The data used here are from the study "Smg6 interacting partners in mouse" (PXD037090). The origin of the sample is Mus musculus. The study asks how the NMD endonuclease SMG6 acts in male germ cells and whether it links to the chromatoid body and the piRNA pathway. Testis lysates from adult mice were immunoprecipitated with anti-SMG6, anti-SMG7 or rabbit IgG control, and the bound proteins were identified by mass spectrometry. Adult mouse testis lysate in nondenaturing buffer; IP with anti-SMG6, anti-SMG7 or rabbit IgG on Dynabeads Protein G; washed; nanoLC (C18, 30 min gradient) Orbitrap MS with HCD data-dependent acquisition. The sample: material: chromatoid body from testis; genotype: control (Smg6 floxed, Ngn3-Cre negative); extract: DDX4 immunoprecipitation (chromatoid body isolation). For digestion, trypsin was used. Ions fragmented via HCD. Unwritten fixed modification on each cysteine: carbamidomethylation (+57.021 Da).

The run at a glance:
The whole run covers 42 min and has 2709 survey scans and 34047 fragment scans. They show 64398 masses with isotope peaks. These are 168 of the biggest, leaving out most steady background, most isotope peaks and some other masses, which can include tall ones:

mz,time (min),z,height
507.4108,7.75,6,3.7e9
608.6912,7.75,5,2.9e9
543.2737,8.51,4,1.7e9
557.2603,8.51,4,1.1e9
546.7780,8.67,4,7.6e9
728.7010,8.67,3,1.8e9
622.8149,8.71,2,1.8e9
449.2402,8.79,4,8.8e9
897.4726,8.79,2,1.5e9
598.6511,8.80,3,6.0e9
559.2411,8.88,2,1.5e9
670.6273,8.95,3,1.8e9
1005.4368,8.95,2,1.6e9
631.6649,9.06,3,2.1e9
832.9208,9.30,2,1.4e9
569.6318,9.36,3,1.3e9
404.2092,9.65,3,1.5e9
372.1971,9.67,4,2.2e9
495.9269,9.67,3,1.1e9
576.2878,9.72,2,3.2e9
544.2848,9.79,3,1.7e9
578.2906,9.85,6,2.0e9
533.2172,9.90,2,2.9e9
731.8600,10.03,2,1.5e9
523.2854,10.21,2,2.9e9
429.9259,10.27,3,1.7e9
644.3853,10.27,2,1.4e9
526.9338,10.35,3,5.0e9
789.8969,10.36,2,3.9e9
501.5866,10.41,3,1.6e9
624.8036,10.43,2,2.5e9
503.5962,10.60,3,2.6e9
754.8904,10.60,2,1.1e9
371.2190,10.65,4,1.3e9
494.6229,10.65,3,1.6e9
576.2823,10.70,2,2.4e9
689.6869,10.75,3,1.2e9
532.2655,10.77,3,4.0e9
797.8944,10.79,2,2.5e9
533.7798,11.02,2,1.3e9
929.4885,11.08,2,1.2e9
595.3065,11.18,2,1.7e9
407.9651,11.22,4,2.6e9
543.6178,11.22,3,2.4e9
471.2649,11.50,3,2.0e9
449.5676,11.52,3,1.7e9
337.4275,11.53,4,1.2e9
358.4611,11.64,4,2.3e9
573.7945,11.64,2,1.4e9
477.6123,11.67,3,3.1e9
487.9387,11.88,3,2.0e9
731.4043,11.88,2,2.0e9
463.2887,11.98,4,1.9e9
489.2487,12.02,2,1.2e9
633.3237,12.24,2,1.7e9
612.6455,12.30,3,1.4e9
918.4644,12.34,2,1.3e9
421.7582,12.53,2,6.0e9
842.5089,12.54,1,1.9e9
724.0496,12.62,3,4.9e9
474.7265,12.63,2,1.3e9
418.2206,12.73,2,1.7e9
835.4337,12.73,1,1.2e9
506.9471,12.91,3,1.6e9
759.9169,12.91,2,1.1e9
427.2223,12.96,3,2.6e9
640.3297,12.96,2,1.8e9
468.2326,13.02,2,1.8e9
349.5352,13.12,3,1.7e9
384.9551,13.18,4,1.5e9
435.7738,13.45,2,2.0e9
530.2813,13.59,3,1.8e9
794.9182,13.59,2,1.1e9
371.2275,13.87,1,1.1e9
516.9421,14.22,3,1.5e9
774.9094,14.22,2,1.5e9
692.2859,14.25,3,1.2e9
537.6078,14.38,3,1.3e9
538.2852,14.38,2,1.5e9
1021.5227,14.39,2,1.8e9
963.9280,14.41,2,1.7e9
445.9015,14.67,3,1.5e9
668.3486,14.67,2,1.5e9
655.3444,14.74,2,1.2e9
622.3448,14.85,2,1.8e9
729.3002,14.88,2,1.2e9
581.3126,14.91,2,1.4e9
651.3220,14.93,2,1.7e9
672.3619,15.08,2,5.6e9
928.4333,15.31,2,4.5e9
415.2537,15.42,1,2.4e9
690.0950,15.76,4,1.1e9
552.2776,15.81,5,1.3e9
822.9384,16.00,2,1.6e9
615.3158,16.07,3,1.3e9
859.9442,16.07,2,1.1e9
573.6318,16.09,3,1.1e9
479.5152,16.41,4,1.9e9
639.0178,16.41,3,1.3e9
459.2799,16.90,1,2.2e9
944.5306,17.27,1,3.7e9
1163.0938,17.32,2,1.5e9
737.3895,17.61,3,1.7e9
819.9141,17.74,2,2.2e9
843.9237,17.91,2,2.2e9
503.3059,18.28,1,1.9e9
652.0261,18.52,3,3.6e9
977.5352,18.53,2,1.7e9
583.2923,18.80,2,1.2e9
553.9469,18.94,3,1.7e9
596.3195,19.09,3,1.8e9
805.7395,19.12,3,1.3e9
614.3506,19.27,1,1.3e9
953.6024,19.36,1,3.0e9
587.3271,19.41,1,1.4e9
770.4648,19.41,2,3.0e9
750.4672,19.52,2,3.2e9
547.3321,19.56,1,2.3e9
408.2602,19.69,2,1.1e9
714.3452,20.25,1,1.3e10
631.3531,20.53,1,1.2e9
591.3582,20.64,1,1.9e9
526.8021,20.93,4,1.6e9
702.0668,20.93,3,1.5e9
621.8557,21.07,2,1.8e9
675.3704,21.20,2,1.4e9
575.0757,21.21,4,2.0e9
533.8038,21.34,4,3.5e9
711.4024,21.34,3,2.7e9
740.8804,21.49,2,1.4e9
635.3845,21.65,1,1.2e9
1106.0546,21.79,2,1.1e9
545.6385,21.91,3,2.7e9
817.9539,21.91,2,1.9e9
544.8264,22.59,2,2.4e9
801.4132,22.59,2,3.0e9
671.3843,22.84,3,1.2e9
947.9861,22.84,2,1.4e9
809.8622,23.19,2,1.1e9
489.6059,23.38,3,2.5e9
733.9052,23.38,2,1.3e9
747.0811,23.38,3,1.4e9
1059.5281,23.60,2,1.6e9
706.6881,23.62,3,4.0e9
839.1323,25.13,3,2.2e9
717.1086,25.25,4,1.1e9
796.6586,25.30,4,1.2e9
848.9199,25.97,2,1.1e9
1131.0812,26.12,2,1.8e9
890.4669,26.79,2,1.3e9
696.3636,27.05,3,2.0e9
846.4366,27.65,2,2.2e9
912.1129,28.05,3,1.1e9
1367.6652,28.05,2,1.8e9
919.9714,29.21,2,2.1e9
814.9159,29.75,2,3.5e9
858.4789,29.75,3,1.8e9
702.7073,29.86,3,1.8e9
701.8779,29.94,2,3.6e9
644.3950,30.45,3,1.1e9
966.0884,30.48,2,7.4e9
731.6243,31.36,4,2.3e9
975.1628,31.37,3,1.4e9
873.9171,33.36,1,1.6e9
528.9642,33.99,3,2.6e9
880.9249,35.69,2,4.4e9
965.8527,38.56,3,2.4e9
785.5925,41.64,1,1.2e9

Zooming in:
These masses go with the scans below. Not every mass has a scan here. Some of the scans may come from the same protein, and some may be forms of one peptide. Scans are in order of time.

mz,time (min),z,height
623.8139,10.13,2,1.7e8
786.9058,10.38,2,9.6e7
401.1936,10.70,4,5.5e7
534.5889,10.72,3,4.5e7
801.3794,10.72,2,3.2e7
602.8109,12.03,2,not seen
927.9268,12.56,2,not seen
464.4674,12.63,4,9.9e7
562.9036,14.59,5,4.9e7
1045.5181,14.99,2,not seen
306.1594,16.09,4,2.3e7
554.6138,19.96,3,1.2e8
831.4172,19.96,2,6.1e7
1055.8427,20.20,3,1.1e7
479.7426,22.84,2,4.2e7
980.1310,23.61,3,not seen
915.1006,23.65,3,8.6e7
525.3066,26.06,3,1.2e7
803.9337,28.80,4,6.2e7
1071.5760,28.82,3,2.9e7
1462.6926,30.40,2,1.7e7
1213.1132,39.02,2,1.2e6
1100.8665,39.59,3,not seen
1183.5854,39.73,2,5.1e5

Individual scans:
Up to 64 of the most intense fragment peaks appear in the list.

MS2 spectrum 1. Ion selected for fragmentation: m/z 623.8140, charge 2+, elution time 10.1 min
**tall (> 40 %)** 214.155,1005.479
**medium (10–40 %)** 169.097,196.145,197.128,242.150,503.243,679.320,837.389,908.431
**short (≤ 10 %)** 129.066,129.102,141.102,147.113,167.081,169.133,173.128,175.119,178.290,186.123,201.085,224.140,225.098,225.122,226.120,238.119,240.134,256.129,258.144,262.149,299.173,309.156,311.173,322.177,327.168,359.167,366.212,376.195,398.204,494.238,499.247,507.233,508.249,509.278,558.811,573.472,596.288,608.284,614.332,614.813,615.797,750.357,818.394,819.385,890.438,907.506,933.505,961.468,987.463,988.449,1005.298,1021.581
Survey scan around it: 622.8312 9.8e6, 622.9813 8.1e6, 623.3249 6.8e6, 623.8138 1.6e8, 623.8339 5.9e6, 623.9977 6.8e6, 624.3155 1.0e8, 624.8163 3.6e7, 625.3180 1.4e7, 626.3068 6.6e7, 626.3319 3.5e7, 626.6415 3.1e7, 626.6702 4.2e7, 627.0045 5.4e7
Annotation: int. PA-28 at 141.102, int. PA at 169.097, y1 at 175.119, a2 at 214.155, b2-18 at 224.140, b2-17 at 225.122, int. PAS-18 at 238.119, b2 at 242.150, int. PAS at 256.129, y2 at 262.149, b3-17 at 322.177, int. PASA at 327.168, y3-17 at 359.167, y3 at 376.195, int. PASAA at 398.204, y10-18^2 at 494.238, y10^2 at 503.243, y4 at 507.233, y5 at 608.284, precursor-18^2 at 614.813, y6 at 679.320, y7 at 750.357, y8-18 at 819.385, y8 at 837.389, y9 at 908.431, y10-18 at 987.463, y10-17 at 988.449, y10 at 1005.479
Interpretation: QIPASAATMNSR
P(correct): 99%
Other candidates: none

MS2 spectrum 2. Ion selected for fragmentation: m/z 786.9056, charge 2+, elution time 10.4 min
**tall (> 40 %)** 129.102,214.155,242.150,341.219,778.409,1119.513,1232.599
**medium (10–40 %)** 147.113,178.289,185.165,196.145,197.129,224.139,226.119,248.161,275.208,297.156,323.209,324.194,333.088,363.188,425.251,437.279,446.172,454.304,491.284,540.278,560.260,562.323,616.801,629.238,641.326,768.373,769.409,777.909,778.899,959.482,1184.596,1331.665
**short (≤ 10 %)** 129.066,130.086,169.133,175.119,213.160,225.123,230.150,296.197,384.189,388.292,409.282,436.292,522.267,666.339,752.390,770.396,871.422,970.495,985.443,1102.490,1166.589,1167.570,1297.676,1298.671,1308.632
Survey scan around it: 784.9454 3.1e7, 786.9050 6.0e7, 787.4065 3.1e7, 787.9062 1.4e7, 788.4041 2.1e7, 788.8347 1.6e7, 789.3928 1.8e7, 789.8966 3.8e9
Annotation: y1-18 at 129.102, y1-17 at 130.086, y1 at 147.113, int. IV-28 at 185.165, int. IV at 213.160, a2 at 214.155, b2-18 at 224.139, b2-17 at 225.123, int. PQ at 226.119, y2-18 at 230.150, b2 at 242.150, y2 at 248.161, int. PQA at 297.156, b3-18 at 323.209, b3-17 at 324.194, int. CGD at 333.088, b3 at 341.219, y3 at 363.188, int. PQAK at 425.251, b4-18 at 436.292, b4-17 at 437.279, int. ICGD at 446.172, b4 at 454.304, y4 at 491.284, int. PQAKD at 540.278, y10^2 at 560.260, y5 at 562.323, y11^2 at 616.801, int. PQAKDT at 641.326, y12^2 at 666.339, b7-18 at 768.373, precursor-18^2 at 777.909, precursor-18^2 isotope at 778.409, y9 at 959.482, y10-17 at 1102.490, y10 at 1119.513, y11 at 1232.599, b12-17 at 1308.632, y12 at 1331.665
Interpretation: QIVICGDPQAKDTK
P(correct): 99%
Other candidates: none

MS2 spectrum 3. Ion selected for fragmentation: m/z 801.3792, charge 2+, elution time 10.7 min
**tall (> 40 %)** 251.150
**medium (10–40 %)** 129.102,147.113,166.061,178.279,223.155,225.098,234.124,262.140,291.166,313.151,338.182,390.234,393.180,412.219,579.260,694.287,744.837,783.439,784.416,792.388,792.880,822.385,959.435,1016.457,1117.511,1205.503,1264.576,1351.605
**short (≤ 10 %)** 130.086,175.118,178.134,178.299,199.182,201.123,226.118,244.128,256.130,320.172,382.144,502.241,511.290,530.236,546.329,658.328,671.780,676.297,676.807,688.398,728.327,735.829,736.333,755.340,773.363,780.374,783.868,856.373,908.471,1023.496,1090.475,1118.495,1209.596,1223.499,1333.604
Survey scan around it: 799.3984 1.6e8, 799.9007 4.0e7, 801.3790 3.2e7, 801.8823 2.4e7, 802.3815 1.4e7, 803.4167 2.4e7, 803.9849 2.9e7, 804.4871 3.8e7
Annotation: y1-18 at 129.102, y1-17 at 130.086, y1 at 147.113, a2 at 223.155, int. HS at 225.098, y2-18 at 244.128, b2 at 251.150, y2 at 262.140, b3-18 at 320.172, b3 at 338.182, y3 at 393.180, y4 at 579.260, y5 at 694.287, b12^2 at 728.327, y12-18^2 at 735.829, y12-17^2 at 736.333, y12^2 at 744.837, b7 at 780.374, y6 at 822.385, b8 at 908.471, y7 at 959.435, y8 at 1016.457, b9 at 1023.496, y9 at 1117.511, y10 at 1264.576, y11-18 at 1333.604, y11 at 1351.605
Interpretation: LHSFTGHKDWMDK
P(correct): 99%
Other candidates: none

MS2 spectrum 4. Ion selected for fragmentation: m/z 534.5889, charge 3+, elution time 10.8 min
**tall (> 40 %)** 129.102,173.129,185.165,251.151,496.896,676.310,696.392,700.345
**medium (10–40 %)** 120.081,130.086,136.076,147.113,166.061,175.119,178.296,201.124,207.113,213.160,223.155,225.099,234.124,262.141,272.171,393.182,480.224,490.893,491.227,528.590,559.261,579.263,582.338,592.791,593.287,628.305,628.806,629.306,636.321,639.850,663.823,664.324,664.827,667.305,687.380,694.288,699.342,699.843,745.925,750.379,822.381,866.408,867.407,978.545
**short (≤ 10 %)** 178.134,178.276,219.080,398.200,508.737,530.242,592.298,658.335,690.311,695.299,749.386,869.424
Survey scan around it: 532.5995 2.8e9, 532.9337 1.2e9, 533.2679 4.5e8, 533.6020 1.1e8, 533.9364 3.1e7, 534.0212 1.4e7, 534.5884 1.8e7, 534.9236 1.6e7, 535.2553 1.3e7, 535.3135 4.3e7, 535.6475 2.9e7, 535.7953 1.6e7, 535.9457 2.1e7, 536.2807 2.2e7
The same neutral mass as scan 3, in a different charge state and at about the same time. The peaks in common include that scan's b2, y1, y2, y3, y4, y5 and y6.
Annotation: Imm-F at 120.081, y1-18 at 129.102, y1-17 at 130.086, y1 at 147.113, a2 at 223.155, b4-18^2 at 234.124, b2 at 251.151, y2 at 262.141, y3 at 393.182, y7^2 at 480.224, y12^3 at 496.896, y8^2 at 508.737, precursor-18^3 at 528.590, y9^2 at 559.261, y4 at 579.263, y11-18^2 at 667.305, y11^2 at 676.310, y5 at 694.288, y6 at 822.381
Interpretation: LHSFTGHKDWMDK
P(correct): 99%
Other candidates: none

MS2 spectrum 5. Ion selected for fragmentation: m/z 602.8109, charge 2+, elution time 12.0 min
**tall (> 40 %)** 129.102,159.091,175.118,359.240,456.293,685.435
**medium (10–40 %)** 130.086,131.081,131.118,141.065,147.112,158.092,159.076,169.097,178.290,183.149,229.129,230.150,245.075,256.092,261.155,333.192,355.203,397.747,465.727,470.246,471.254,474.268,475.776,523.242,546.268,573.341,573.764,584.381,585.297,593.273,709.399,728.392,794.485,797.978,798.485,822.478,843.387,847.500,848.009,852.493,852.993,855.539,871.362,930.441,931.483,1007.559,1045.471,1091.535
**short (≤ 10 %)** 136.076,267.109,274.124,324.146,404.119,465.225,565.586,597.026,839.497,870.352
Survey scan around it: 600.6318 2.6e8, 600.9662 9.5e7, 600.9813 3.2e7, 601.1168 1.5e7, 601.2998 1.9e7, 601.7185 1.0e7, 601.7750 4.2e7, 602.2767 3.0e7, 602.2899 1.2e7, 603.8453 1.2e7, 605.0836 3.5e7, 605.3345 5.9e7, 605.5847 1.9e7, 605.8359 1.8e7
Annotation: y1-18 at 129.102, y1-17 at 130.086, y1 at 147.112, Imm-W at 159.091, y2 at 261.155, b2 at 274.124, y8^2 at 546.268, y7 at 931.483, y8 at 1091.535
Interpretation: ICDQWKLNK
P(correct): 90%
Other candidates: none

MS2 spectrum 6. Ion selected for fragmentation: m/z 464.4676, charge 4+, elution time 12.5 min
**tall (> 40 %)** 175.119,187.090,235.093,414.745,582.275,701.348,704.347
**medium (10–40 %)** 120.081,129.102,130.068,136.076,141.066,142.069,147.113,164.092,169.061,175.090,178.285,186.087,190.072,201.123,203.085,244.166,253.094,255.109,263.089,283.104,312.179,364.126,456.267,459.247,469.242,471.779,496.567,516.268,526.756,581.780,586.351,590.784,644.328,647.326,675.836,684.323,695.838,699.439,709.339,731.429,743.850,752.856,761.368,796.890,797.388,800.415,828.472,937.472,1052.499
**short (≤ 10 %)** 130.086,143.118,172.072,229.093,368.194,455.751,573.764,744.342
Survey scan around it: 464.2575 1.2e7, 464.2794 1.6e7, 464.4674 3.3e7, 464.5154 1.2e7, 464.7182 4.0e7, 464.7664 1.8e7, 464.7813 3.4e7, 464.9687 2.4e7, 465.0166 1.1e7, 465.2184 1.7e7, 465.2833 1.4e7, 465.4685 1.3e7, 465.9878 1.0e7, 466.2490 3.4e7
Annotation: Imm-F at 120.081, int. NG at 172.072, int. MA-28 at 175.090, y1 at 175.119, int. AN at 186.087, int. MA at 203.085, int. NGG at 229.093, a2 at 235.093, int. DH at 253.094, b2 at 263.089, y2 at 312.179, y3 at 459.247, y8^2 at 469.242, y4 at 516.268, y9^2 at 526.756, y10-18^2 at 581.780, y10-17^2 at 582.275, y10^2 at 590.784, y5 at 644.328, y11^2 at 647.326, y12^2 at 675.836, y6-17 at 684.323, y13-17^2 at 695.838, y6 at 701.348, y13^2 at 704.347, y14-17^2 at 752.856, y14^2 at 761.368, y15^2 at 796.890, y15^2 isotope at 797.388, y7 at 800.415, y8 at 937.472, y9 at 1052.499
Interpretation: MMANGGIQDHVGQGFHR
P(correct): 99%
Other candidates: none

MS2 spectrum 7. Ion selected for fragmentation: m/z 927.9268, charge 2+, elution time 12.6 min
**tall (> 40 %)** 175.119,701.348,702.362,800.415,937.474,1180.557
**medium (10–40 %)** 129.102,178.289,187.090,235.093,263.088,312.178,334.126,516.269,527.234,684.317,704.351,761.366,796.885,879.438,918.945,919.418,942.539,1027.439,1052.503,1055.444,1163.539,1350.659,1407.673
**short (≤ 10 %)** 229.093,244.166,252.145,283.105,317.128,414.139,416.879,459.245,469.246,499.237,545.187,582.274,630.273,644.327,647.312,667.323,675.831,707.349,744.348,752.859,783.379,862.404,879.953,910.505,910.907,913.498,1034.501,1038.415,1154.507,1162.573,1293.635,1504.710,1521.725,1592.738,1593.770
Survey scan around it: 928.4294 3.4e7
The same neutral mass as scan 6, in a different charge state and at about the same time. Shared peaks include that scan's y7, y8, y8^2, y9, y12^2, y13^2, y14^2 and y15^2.
Annotation: y1 at 175.119, int. NGG at 229.093, a2 at 235.093, b2 at 263.088, y2 at 312.178, int. MAN at 317.128, b3 at 334.126, y3 at 459.245, y8^2 at 469.246, y4-17 at 499.237, y4 at 516.269, b6-17 at 545.187, y10-17^2 at 582.274, y5 at 644.327, y12-17^2 at 667.323, y12^2 at 675.831, y6-17 at 684.317, y6 at 701.348, y13^2 at 704.351, y14-17^2 at 752.859, y14^2 at 761.366, y7-17 at 783.379, y15^2 at 796.885, y7 at 800.415, y16^2 at 862.404, precursor-17^2 at 919.418, y8 at 937.474, a10 at 1027.439, y9-18 at 1034.501, b10-17 at 1038.415, y9 at 1052.503, b10 at 1055.444, b11 at 1154.507, y10-17 at 1163.539, y10 at 1180.557, y11 at 1293.635, y12 at 1350.659, y13 at 1407.673, y14-17 at 1504.710, y14 at 1521.725
Interpretation: MMANGGIQDHVGQGFHR
P(correct): 99%
Other candidates: none

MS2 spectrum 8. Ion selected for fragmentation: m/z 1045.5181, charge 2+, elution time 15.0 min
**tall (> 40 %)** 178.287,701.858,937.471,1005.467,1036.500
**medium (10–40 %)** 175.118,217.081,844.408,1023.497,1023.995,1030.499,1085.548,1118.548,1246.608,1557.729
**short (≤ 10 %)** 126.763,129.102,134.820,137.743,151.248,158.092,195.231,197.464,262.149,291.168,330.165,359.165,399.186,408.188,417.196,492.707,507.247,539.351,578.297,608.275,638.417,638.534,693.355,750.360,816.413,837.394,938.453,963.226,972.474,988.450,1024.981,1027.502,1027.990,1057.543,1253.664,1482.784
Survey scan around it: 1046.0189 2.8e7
Compared with scan 1, the neutral mass is about 843.41 Da heavier. Shared peaks include that scan's y1, y2, y5, y7, y8 and y10. Shifted by that mass: scan 1's b2 to 1085.548 (b10 here).
Annotation: y1-17 at 158.092, y1 at 175.118, b2 at 217.081, y2 at 262.149, b3 at 330.165, y3-17 at 359.165, b4-18 at 399.186, b4 at 417.196, y5 at 608.275, y13-17^2 at 693.355, y13^2 at 701.858, y7 at 750.360, a8 at 816.413, y8 at 837.394, b8 at 844.408, y18^2 at 937.471, b9 at 972.474, y10-17 at 988.450, y10 at 1005.467, precursor-18^2 at 1036.500, b10 at 1085.548, y11 at 1118.548, y12 at 1246.608, b12 at 1253.664, y15-17 at 1557.729
Interpretation: SEISVGDRQIPASAATMNSR
P(correct): 99%
Other candidates: none

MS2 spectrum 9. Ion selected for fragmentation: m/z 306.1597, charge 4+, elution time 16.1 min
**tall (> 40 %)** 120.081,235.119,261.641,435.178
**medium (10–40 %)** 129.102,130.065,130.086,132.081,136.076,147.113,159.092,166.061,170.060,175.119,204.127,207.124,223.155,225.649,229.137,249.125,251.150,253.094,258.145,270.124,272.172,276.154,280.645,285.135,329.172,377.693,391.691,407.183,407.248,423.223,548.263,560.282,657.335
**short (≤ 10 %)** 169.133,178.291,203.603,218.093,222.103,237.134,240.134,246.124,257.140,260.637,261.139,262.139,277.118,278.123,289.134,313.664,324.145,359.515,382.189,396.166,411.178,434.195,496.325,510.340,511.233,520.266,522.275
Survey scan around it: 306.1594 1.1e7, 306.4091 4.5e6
Annotation: Imm-F at 120.081, y1-18 at 129.102, y1-17 at 130.086, y1 at 147.113, Imm-W at 159.092, y3-17^2 at 203.603, b3-17^2 at 218.093, y2-18 at 258.145, y2 at 276.154, y4^2 at 280.645, y5^2 at 329.172, int. PHF at 382.189, b6-17^2 at 391.691, y3 at 423.223, b3-18 at 434.195, b3-17 at 435.178, int. PHFE at 511.233, b4-17 at 548.263, y4 at 560.282, y5 at 657.335
Interpretation: QWHIPHFEK
P(correct): 99%
Other candidates: none

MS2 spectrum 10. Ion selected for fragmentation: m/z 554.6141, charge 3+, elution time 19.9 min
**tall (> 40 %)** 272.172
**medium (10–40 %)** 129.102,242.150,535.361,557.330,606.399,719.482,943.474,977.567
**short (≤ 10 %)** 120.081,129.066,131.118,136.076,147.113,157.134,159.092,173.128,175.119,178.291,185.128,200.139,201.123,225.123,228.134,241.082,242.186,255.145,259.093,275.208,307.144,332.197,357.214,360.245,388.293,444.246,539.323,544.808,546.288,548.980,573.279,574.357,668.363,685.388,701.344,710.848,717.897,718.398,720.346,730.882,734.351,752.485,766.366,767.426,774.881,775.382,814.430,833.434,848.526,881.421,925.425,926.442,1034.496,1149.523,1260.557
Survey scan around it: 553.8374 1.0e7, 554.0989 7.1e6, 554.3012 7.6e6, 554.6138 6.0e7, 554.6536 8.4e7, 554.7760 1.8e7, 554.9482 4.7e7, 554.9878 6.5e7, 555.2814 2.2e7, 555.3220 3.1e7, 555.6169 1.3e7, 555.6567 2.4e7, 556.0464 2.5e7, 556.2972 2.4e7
Annotation: Imm-F at 120.081, Imm-W at 159.092, y1 at 175.119, b2-17 at 225.123, b2 at 242.150, y2-17 at 255.145, y2 at 272.172, y4 at 573.279, y11^2 at 710.848, y5 at 720.346, y12-17^2 at 766.366, y12^2 at 774.881, y12^2 isotope at 775.382, y6 at 833.434
Interpretation: LQDTQDKLFWDPR
P(correct): 99%
Other candidates: none
Likely also present: KVESLQEEIAFLKK, charge 3, m/z 554.65; its peaks: y1 at 147.113, y2 at 275.208, b3 at 357.214, y3 at 388.293, b4 at 444.246, y4 at 535.361, b5 at 557.330, y5 at 606.399, b6 at 685.388, y6 at 719.482, b7 at 814.430, y7 at 848.526, b8 at 943.474, y8 at 977.567

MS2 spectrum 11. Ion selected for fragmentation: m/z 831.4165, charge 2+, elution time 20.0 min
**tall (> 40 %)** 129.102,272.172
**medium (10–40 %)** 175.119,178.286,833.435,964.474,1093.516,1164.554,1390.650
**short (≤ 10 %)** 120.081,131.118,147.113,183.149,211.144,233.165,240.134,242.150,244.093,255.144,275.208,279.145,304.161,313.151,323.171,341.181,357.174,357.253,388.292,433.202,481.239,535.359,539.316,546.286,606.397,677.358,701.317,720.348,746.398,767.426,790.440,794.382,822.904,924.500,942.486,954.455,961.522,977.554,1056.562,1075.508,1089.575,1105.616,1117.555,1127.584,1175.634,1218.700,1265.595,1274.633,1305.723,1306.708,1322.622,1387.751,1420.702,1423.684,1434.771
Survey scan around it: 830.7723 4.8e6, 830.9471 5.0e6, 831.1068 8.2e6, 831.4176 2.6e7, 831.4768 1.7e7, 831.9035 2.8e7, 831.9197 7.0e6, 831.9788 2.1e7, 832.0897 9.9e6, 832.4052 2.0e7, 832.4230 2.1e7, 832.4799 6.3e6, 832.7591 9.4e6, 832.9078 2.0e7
Same neutral mass as scan 10, in a different charge state and at about the same time. The peaks in common include that scan's b2, y1, y2, y5 and y6.
Annotation: Imm-F at 120.081, y1 at 175.119, b2 at 242.150, int. QD at 244.093, y2-17 at 255.144, y2 at 272.172, b3 at 357.174, b6 at 701.317, y5 at 720.348, precursor-17^2 at 822.904, y6 at 833.435, b8 at 942.486, y7 at 961.522, b9 at 1089.575, b11 at 1390.650, y11 at 1420.702
Interpretation: LQDTQDKLFWDPR
P(correct): 99%
Other candidates: none

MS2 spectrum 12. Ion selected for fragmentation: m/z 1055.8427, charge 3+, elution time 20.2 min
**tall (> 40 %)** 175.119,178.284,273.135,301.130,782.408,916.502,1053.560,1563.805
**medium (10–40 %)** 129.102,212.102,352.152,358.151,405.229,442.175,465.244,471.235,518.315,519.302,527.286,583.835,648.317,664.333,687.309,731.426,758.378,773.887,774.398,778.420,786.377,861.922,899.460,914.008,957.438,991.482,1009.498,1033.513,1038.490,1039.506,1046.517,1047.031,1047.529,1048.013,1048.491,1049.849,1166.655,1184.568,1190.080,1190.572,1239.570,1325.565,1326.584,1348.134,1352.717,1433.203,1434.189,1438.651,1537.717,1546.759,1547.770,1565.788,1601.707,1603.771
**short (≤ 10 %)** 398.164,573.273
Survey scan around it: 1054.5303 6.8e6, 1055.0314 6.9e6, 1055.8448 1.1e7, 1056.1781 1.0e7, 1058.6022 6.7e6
Annotation: y1 at 175.119, int. PN at 212.102, a2 at 273.135, b2 at 301.130, b3 at 358.151, int. PNGE at 398.164, y3 at 405.229, b4 at 471.235, y4 at 518.315, y9^2 at 527.286, y10^2 at 583.835, b6 at 687.309, y6 at 731.426, y14-17^2 at 773.887, y14^2 at 782.408, b7 at 786.377, y8 at 916.502, b9 at 957.438, y19^2 at 1048.013, precursor-17^3 at 1049.849, y9 at 1053.560, y10 at 1166.655, b11 at 1184.568, y22^2 at 1190.080, y22^2 isotope at 1190.572, y12 at 1352.717, y14-17 at 1546.759, y14-17 isotope at 1547.770, y14 at 1563.805, b15 at 1601.707
Interpretation: HYGLSEVGNINSSQDPNGELHGQNVLMVR picked at isotope +1
P(correct): 55%
Other candidates: HYGLSEVGNINSSQ(deam)DPNGELHGQNVLMVR (confidence 30%)

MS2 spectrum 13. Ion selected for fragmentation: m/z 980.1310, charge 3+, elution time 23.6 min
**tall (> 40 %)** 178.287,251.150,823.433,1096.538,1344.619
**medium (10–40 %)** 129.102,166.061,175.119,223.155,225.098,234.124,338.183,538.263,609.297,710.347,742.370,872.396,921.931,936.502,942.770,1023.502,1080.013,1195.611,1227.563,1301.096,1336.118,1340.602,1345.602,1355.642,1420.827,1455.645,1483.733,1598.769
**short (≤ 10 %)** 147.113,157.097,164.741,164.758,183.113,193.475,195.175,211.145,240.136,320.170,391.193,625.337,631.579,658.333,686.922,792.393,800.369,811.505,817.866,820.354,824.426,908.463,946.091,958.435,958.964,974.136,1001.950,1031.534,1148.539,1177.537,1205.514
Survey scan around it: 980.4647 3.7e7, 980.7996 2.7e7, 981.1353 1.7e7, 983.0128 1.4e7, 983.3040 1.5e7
Against scan 4, the neutral mass is about 1336.63 Da heavier. Recurring here: that scan's b2. Moved by the same mass, divided by the ion's charge: scan 4's y1 to 1483.733 (y12 here), y2 to 1598.769 (y13 here), y7^2 to 1148.539 (y18^2 here), y9^2 to 1227.563 (y20^2 here), y11^2 to 1344.619 (y22^2 here).
Annotation: y1 at 175.119, a2 at 223.155, int. HS at 225.098, b4-18^2 at 234.124, b2 at 251.150, b3-18 at 320.170, b3 at 338.183, y3 at 391.193, y4 at 538.263, y5 at 609.297, y6 at 710.347, y12^2 at 742.370, y7 at 823.433, b14^2 at 872.396, b8 at 908.463, b15^2 at 921.931, y8 at 936.502, y15^2 at 958.435, precursor-18^3 at 974.136, b16^2 at 1001.950, b9 at 1023.502, y17^2 at 1080.013, y9 at 1096.538, y18^2 at 1148.539, y10 at 1195.611, y20^2 at 1227.563, y21^2 at 1301.096, y22-17^2 at 1336.118, b11 at 1340.602, y22^2 at 1344.619, y11 at 1355.642, b12 at 1455.645, y12 at 1483.733, y13 at 1598.769
Interpretation: LHSFTGHKDWMDKCVCLLTAFSER
P(correct): 99%
Other candidates: none

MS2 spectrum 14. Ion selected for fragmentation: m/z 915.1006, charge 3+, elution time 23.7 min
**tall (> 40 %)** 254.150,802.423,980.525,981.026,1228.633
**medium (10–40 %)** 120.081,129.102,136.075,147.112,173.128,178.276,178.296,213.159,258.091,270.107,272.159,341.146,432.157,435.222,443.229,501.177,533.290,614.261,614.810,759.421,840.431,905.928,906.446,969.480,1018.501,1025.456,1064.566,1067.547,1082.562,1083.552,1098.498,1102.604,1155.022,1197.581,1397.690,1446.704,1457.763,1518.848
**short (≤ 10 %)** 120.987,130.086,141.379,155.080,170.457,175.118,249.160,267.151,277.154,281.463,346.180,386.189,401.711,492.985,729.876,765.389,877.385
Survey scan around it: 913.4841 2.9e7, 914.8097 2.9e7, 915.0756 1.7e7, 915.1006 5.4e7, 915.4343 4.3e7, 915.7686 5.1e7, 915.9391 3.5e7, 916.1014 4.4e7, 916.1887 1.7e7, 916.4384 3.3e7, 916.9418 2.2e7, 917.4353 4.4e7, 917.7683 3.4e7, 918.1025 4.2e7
Annotation: Imm-F at 120.081, y1-18 at 129.102, y1-17 at 130.086, Imm-Y at 136.075, y1 at 147.112, b2-18 at 155.080, b3-18 at 254.150, b3 at 272.159, y6^2 at 401.711, b4 at 435.222, int. MPIT at 443.229, y6 at 802.423, y8 at 1018.501, y18^2 at 1098.498, y10 at 1228.633, y12 at 1446.704
Interpretation: ATVYIFENQACSMPITDPCELRK
P(correct): 90%
Other candidates: none

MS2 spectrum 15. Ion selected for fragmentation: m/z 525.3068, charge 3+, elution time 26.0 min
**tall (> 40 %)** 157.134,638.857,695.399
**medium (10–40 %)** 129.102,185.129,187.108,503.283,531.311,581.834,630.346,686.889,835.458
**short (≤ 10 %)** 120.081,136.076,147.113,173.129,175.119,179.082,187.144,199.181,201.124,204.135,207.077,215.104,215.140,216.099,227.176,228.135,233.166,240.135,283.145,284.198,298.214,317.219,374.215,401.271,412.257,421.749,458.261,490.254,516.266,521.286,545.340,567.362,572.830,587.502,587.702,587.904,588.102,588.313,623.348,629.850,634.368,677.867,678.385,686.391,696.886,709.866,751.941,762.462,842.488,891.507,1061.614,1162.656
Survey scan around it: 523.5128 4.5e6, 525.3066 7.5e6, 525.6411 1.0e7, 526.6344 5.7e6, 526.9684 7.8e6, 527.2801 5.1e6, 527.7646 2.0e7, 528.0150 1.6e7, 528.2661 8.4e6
Annotation: Imm-F at 120.081, a2 at 157.134, y1 at 175.119, b2 at 185.129, int. LL-28 at 199.181, int. NT at 216.099, int. LL at 227.176, int. LN at 228.135, b3 at 298.214, y3 at 374.215, b4 at 412.257, y4 at 521.286, y9^2 at 531.311, y10-18^2 at 572.830, y10^2 at 581.834, y11-18^2 at 629.850, y11-17^2 at 630.346, y5 at 634.368, y11^2 at 638.857, y12-18^2 at 686.391, y12-17^2 at 686.889, y12^2 at 695.399, y13^2 at 751.941, y6 at 762.462, y7 at 891.507, y9 at 1061.614, y10 at 1162.656
Interpretation: ALLNTGLEKLFQAR
P(correct): 99%
Other candidates: none

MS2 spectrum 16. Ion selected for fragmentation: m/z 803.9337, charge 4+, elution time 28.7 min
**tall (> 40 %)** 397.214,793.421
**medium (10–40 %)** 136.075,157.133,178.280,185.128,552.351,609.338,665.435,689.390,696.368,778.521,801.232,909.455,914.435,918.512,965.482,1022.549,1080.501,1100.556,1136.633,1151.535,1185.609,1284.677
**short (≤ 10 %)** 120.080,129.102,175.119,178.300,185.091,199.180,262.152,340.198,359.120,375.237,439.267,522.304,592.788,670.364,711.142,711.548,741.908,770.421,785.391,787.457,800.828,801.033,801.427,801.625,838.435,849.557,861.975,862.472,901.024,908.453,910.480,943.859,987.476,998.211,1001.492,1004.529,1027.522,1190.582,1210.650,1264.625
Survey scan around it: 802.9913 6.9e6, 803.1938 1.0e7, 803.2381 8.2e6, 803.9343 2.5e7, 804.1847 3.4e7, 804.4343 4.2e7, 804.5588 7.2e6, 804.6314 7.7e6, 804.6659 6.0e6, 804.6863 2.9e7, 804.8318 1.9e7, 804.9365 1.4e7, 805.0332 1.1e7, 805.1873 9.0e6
Annotation: Imm-F at 120.080, Imm-Y at 136.075, a2 at 157.133, y1 at 175.119, int. PS at 185.091, b2 at 185.128, y2 at 262.152, int. PNK at 340.198, int. ADGD at 359.120, y3 at 375.237, y7^2 at 397.214, int. VPNK at 439.267, y4 at 522.304, int. PNKVL at 552.351, y5 at 609.338, int. PNKVLI at 665.435, y6 at 696.368, y7 at 793.421, b15^2 at 861.975, b15^2 isotope at 862.472, y8 at 908.453, b8 at 909.455, b16^2 at 918.512, y9 at 965.482, b9-18 at 1004.529, b9 at 1022.549, y10 at 1080.501, y11 at 1151.535, b10 at 1185.609, b22^2 at 1210.650, y12 at 1264.625, b11 at 1284.677
Interpretation: ALLQCVHSIYVPNKVLILADGDPSSFLSR
P(correct): 99%
Other candidates: none

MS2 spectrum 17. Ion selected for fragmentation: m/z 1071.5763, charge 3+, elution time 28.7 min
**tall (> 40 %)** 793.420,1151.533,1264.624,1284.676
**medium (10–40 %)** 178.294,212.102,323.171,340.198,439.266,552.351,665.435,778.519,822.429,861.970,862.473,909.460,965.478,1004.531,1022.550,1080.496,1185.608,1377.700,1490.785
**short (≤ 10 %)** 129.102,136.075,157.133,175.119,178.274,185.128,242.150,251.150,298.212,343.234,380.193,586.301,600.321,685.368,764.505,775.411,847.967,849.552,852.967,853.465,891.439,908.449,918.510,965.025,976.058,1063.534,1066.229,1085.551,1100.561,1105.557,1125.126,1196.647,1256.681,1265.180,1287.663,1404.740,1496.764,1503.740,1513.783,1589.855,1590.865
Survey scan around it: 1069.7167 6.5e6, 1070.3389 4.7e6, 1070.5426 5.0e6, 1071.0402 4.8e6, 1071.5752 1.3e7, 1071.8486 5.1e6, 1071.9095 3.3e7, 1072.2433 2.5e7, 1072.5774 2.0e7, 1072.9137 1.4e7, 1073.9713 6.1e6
The same neutral mass as scan 16, in a different charge state and at about the same time. The peaks in common include scan 16's b15^2, b16^2, y1, y7, y8, y10, y11 and y12.
Annotation: Imm-Y at 136.075, a2 at 157.133, y1 at 175.119, b2 at 185.128, int. PN at 212.102, int. LQ at 242.150, b3 at 298.212, int. PNK at 340.198, int. VPNK at 439.266, int. PNKVL at 552.351, b5 at 586.301, int. PNKVLI at 665.435, b6 at 685.368, y7-18 at 775.411, y7 at 793.420, b7 at 822.429, b15-18^2 at 852.967, b15-17^2 at 853.465, b15^2 at 861.970, b15^2 isotope at 862.473, y8 at 908.449, b8 at 909.460, b16^2 at 918.510, y18^2 at 965.025, b9-18 at 1004.531, b9 at 1022.550, y10 at 1080.496, y11 at 1151.533, b10 at 1185.608, a11 at 1256.681, y12 at 1264.624, b11 at 1284.676, y13 at 1377.700, y14 at 1490.785, y15 at 1589.855, y15 isotope at 1590.865
Interpretation: ALLQCVHSIYVPNKVLILADGDPSSFLSR
P(correct): 99%
Other candidates: none

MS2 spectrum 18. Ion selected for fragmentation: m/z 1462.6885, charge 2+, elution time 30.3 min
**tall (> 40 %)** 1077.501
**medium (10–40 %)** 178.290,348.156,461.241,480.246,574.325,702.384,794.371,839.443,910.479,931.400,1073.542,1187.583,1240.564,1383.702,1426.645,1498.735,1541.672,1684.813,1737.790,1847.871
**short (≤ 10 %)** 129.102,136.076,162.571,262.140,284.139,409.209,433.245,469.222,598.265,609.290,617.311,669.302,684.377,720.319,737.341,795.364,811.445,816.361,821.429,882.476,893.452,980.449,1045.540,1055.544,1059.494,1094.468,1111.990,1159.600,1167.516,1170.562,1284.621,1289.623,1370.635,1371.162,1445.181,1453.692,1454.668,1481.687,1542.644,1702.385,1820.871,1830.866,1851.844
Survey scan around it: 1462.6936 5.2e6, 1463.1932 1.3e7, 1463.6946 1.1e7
Annotation: y1-18 at 129.102, Imm-Y at 136.076, y2 at 262.140, int. PW at 284.139, b3 at 348.156, y3 at 409.209, a4 at 433.245, b4 at 461.241, int. PWGQ at 469.222, y4 at 480.246, b5 at 574.325, int. PWGQE at 598.265, y5 at 609.290, int. PWGQEA at 669.302, b6-18 at 684.377, b6 at 702.384, y6-17 at 720.319, y6 at 737.341, y7 at 794.371, a7 at 811.445, b7-18 at 821.429, b7 at 839.443, b8-17 at 893.452, b8 at 910.479, y8 at 980.449, y9-18 at 1059.494, b9 at 1073.542, y9 at 1077.501, y19-17^2 at 1167.516, b10-17 at 1170.562, b10 at 1187.583, y10 at 1240.564, y22^2 at 1370.635, b12 at 1383.702, y11 at 1426.645, precursor-18^2 at 1453.692, b13 at 1498.735, y12 at 1541.672, b14 at 1684.813, y14 at 1737.790, b15-17 at 1830.866, b15 at 1847.871, y15 at 1851.844
Interpretation: SPYLLQHAYNPVDWYPWGQEAFDK
P(correct): 99%
Other candidates: none

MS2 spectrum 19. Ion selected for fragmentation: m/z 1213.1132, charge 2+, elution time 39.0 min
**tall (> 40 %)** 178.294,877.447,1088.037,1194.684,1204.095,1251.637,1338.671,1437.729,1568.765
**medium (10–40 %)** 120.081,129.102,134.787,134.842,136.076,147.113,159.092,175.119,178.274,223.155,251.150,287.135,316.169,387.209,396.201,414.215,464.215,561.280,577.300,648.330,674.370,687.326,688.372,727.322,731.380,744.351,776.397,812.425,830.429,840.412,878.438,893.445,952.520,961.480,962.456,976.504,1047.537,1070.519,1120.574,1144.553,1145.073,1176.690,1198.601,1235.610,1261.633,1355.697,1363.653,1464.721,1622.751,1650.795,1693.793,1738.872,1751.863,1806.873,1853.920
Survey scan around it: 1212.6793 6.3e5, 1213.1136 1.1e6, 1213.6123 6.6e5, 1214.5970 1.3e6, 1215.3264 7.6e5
Annotation: Imm-F at 120.081, y1-18 at 129.102, y1 at 147.113, Imm-W at 159.092, b3 at 316.169, b4 at 387.209, y4 at 464.215, y5 at 577.300, y6 at 648.330, b6 at 687.326, b7-17 at 727.322, b7 at 744.351, y8 at 776.397, b8-17 at 840.412, y9 at 877.447, y10 at 976.504, y11 at 1047.537, b10-17 at 1070.519, precursor-18^2 at 1204.095, y13 at 1251.637, y14 at 1338.671, y15 at 1437.729, y16 at 1568.765, y18 at 1738.872
Interpretation: MLAAWNGLMVSGFAVTGAALGMEK
P(correct): 99%
Other candidates: none

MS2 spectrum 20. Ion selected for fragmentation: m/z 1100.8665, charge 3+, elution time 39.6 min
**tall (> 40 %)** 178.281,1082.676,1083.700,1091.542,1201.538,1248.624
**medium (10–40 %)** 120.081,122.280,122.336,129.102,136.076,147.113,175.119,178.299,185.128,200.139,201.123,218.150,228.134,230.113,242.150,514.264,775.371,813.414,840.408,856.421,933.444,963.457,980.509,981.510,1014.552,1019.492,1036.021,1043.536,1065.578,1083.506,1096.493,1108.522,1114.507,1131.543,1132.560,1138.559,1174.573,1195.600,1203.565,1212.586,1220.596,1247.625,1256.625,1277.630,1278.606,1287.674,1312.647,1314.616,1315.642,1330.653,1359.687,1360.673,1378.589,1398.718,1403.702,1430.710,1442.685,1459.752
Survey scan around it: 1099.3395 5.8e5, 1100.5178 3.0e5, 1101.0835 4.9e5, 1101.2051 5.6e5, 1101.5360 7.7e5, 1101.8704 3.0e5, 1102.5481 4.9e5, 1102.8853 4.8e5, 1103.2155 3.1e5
Annotation: Imm-F at 120.081, y1-18 at 129.102, Imm-Y at 136.076, y1 at 147.113, y2-18 at 200.139, y2-17 at 201.123, y2 at 218.150, y7 at 813.414, b8 at 963.457, y27^3 at 1019.492, y10-18 at 1096.493, y10 at 1114.507, b10-18 at 1131.543, y11 at 1201.538, b11 at 1248.624, y12 at 1314.616, y13 at 1442.685
Interpretation: MLYDQAQLSVVYTQAFQISGDEFYADVAK
P(correct): 90%
Other candidates: none

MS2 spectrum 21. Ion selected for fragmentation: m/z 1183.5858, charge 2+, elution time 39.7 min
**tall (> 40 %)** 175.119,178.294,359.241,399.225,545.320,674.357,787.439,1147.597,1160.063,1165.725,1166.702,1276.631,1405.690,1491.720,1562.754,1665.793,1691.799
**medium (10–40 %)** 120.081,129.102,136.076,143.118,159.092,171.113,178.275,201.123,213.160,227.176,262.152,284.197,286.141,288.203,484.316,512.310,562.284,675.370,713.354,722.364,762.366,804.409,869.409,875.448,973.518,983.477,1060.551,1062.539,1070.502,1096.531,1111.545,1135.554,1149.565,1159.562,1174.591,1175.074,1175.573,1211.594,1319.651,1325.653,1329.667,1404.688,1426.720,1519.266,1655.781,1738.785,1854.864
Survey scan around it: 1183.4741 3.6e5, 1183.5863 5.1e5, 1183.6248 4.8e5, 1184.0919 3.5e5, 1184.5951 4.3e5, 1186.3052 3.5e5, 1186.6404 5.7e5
Annotation: Imm-Y at 136.076, a2 at 143.118, Imm-W at 159.092, b2 at 171.113, y1 at 175.119, int. LL at 227.176, b3 at 284.197, y2 at 288.203, y3 at 359.241, b4 at 399.225, b5 at 512.310, y4 at 545.320, y5 at 674.357, b6 at 675.370, y6 at 787.439, b7 at 804.409, b8 at 875.448, y7 at 973.518, y8 at 1060.551, y9 at 1147.597, precursor-18^2 at 1174.591, precursor-17^2 at 1175.074, precursor-17^2 isotope at 1175.573, y10 at 1276.631, y11 at 1404.688, y11 isotope at 1405.690, y12 at 1491.720, y13 at 1562.754, y14 at 1691.799, y15 at 1854.864
Interpretation: GLLDLYEASQESSWLEWALR
P(correct): 99%
Other candidates: none

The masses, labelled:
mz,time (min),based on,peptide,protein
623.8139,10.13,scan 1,QIPASAATMNSR,Spata20
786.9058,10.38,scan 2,QIVICGDPQAKDTK,Spata20
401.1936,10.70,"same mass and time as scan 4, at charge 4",LHSFTGHKDWMDK,Spata20
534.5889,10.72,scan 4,LHSFTGHKDWMDK,Spata20
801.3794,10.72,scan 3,LHSFTGHKDWMDK,Spata20
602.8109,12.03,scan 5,ICDQWKLNK,Spata20
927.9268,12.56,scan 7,MMANGGIQDHVGQGFHR,Spata20
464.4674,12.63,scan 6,MMANGGIQDHVGQGFHR,Spata20
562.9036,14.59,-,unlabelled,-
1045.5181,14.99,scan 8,SEISVGDRQIPASAATMNSR,Spata20
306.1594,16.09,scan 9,QWHIPHFEK,Spata20
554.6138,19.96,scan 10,LQDTQDKLFWDPR,Spata20
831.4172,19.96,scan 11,LQDTQDKLFWDPR,Spata20
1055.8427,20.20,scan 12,HYGLSEVGNINSSQDPNGELHGQNVLMVR picked at isotope +1 (uncertain),Spata20
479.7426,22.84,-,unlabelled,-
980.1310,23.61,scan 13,LHSFTGHKDWMDKCVCLLTAFSER,Spata20
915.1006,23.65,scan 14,ATVYIFENQACSMPITDPCELRK,Spata20
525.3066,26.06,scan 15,ALLNTGLEKLFQAR,Spata20
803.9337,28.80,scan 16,ALLQCVHSIYVPNKVLILADGDPSSFLSR,Spata20
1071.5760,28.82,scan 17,ALLQCVHSIYVPNKVLILADGDPSSFLSR,Spata20
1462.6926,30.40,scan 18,SPYLLQHAYNPVDWYPWGQEAFDK,Spata20
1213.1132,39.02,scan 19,MLAAWNGLMVSGFAVTGAALGMEK,Spata20
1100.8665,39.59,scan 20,MLYDQAQLSVVYTQAFQISGDEFYADVAK,Spata20
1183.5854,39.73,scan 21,GLLDLYEASQESSWLEWALR,Spata20

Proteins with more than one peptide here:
- Scans 1, 2, 3, 4, 5, 6, 7, 8, 9, 10, 11, 12, 13, 14, 15, 16, 17, 18, 19, 20 and 21: 17 peptides of Spermatogenesis-associated protein 20 (Spata20, Q80YT5). These scans cover residues 74-97, 205-213, 231-250, 307-323, 329-366, 436-464, 483-496, 508-531, 587-619, 660-683, 707-749 and 764-786 of its 790 residues.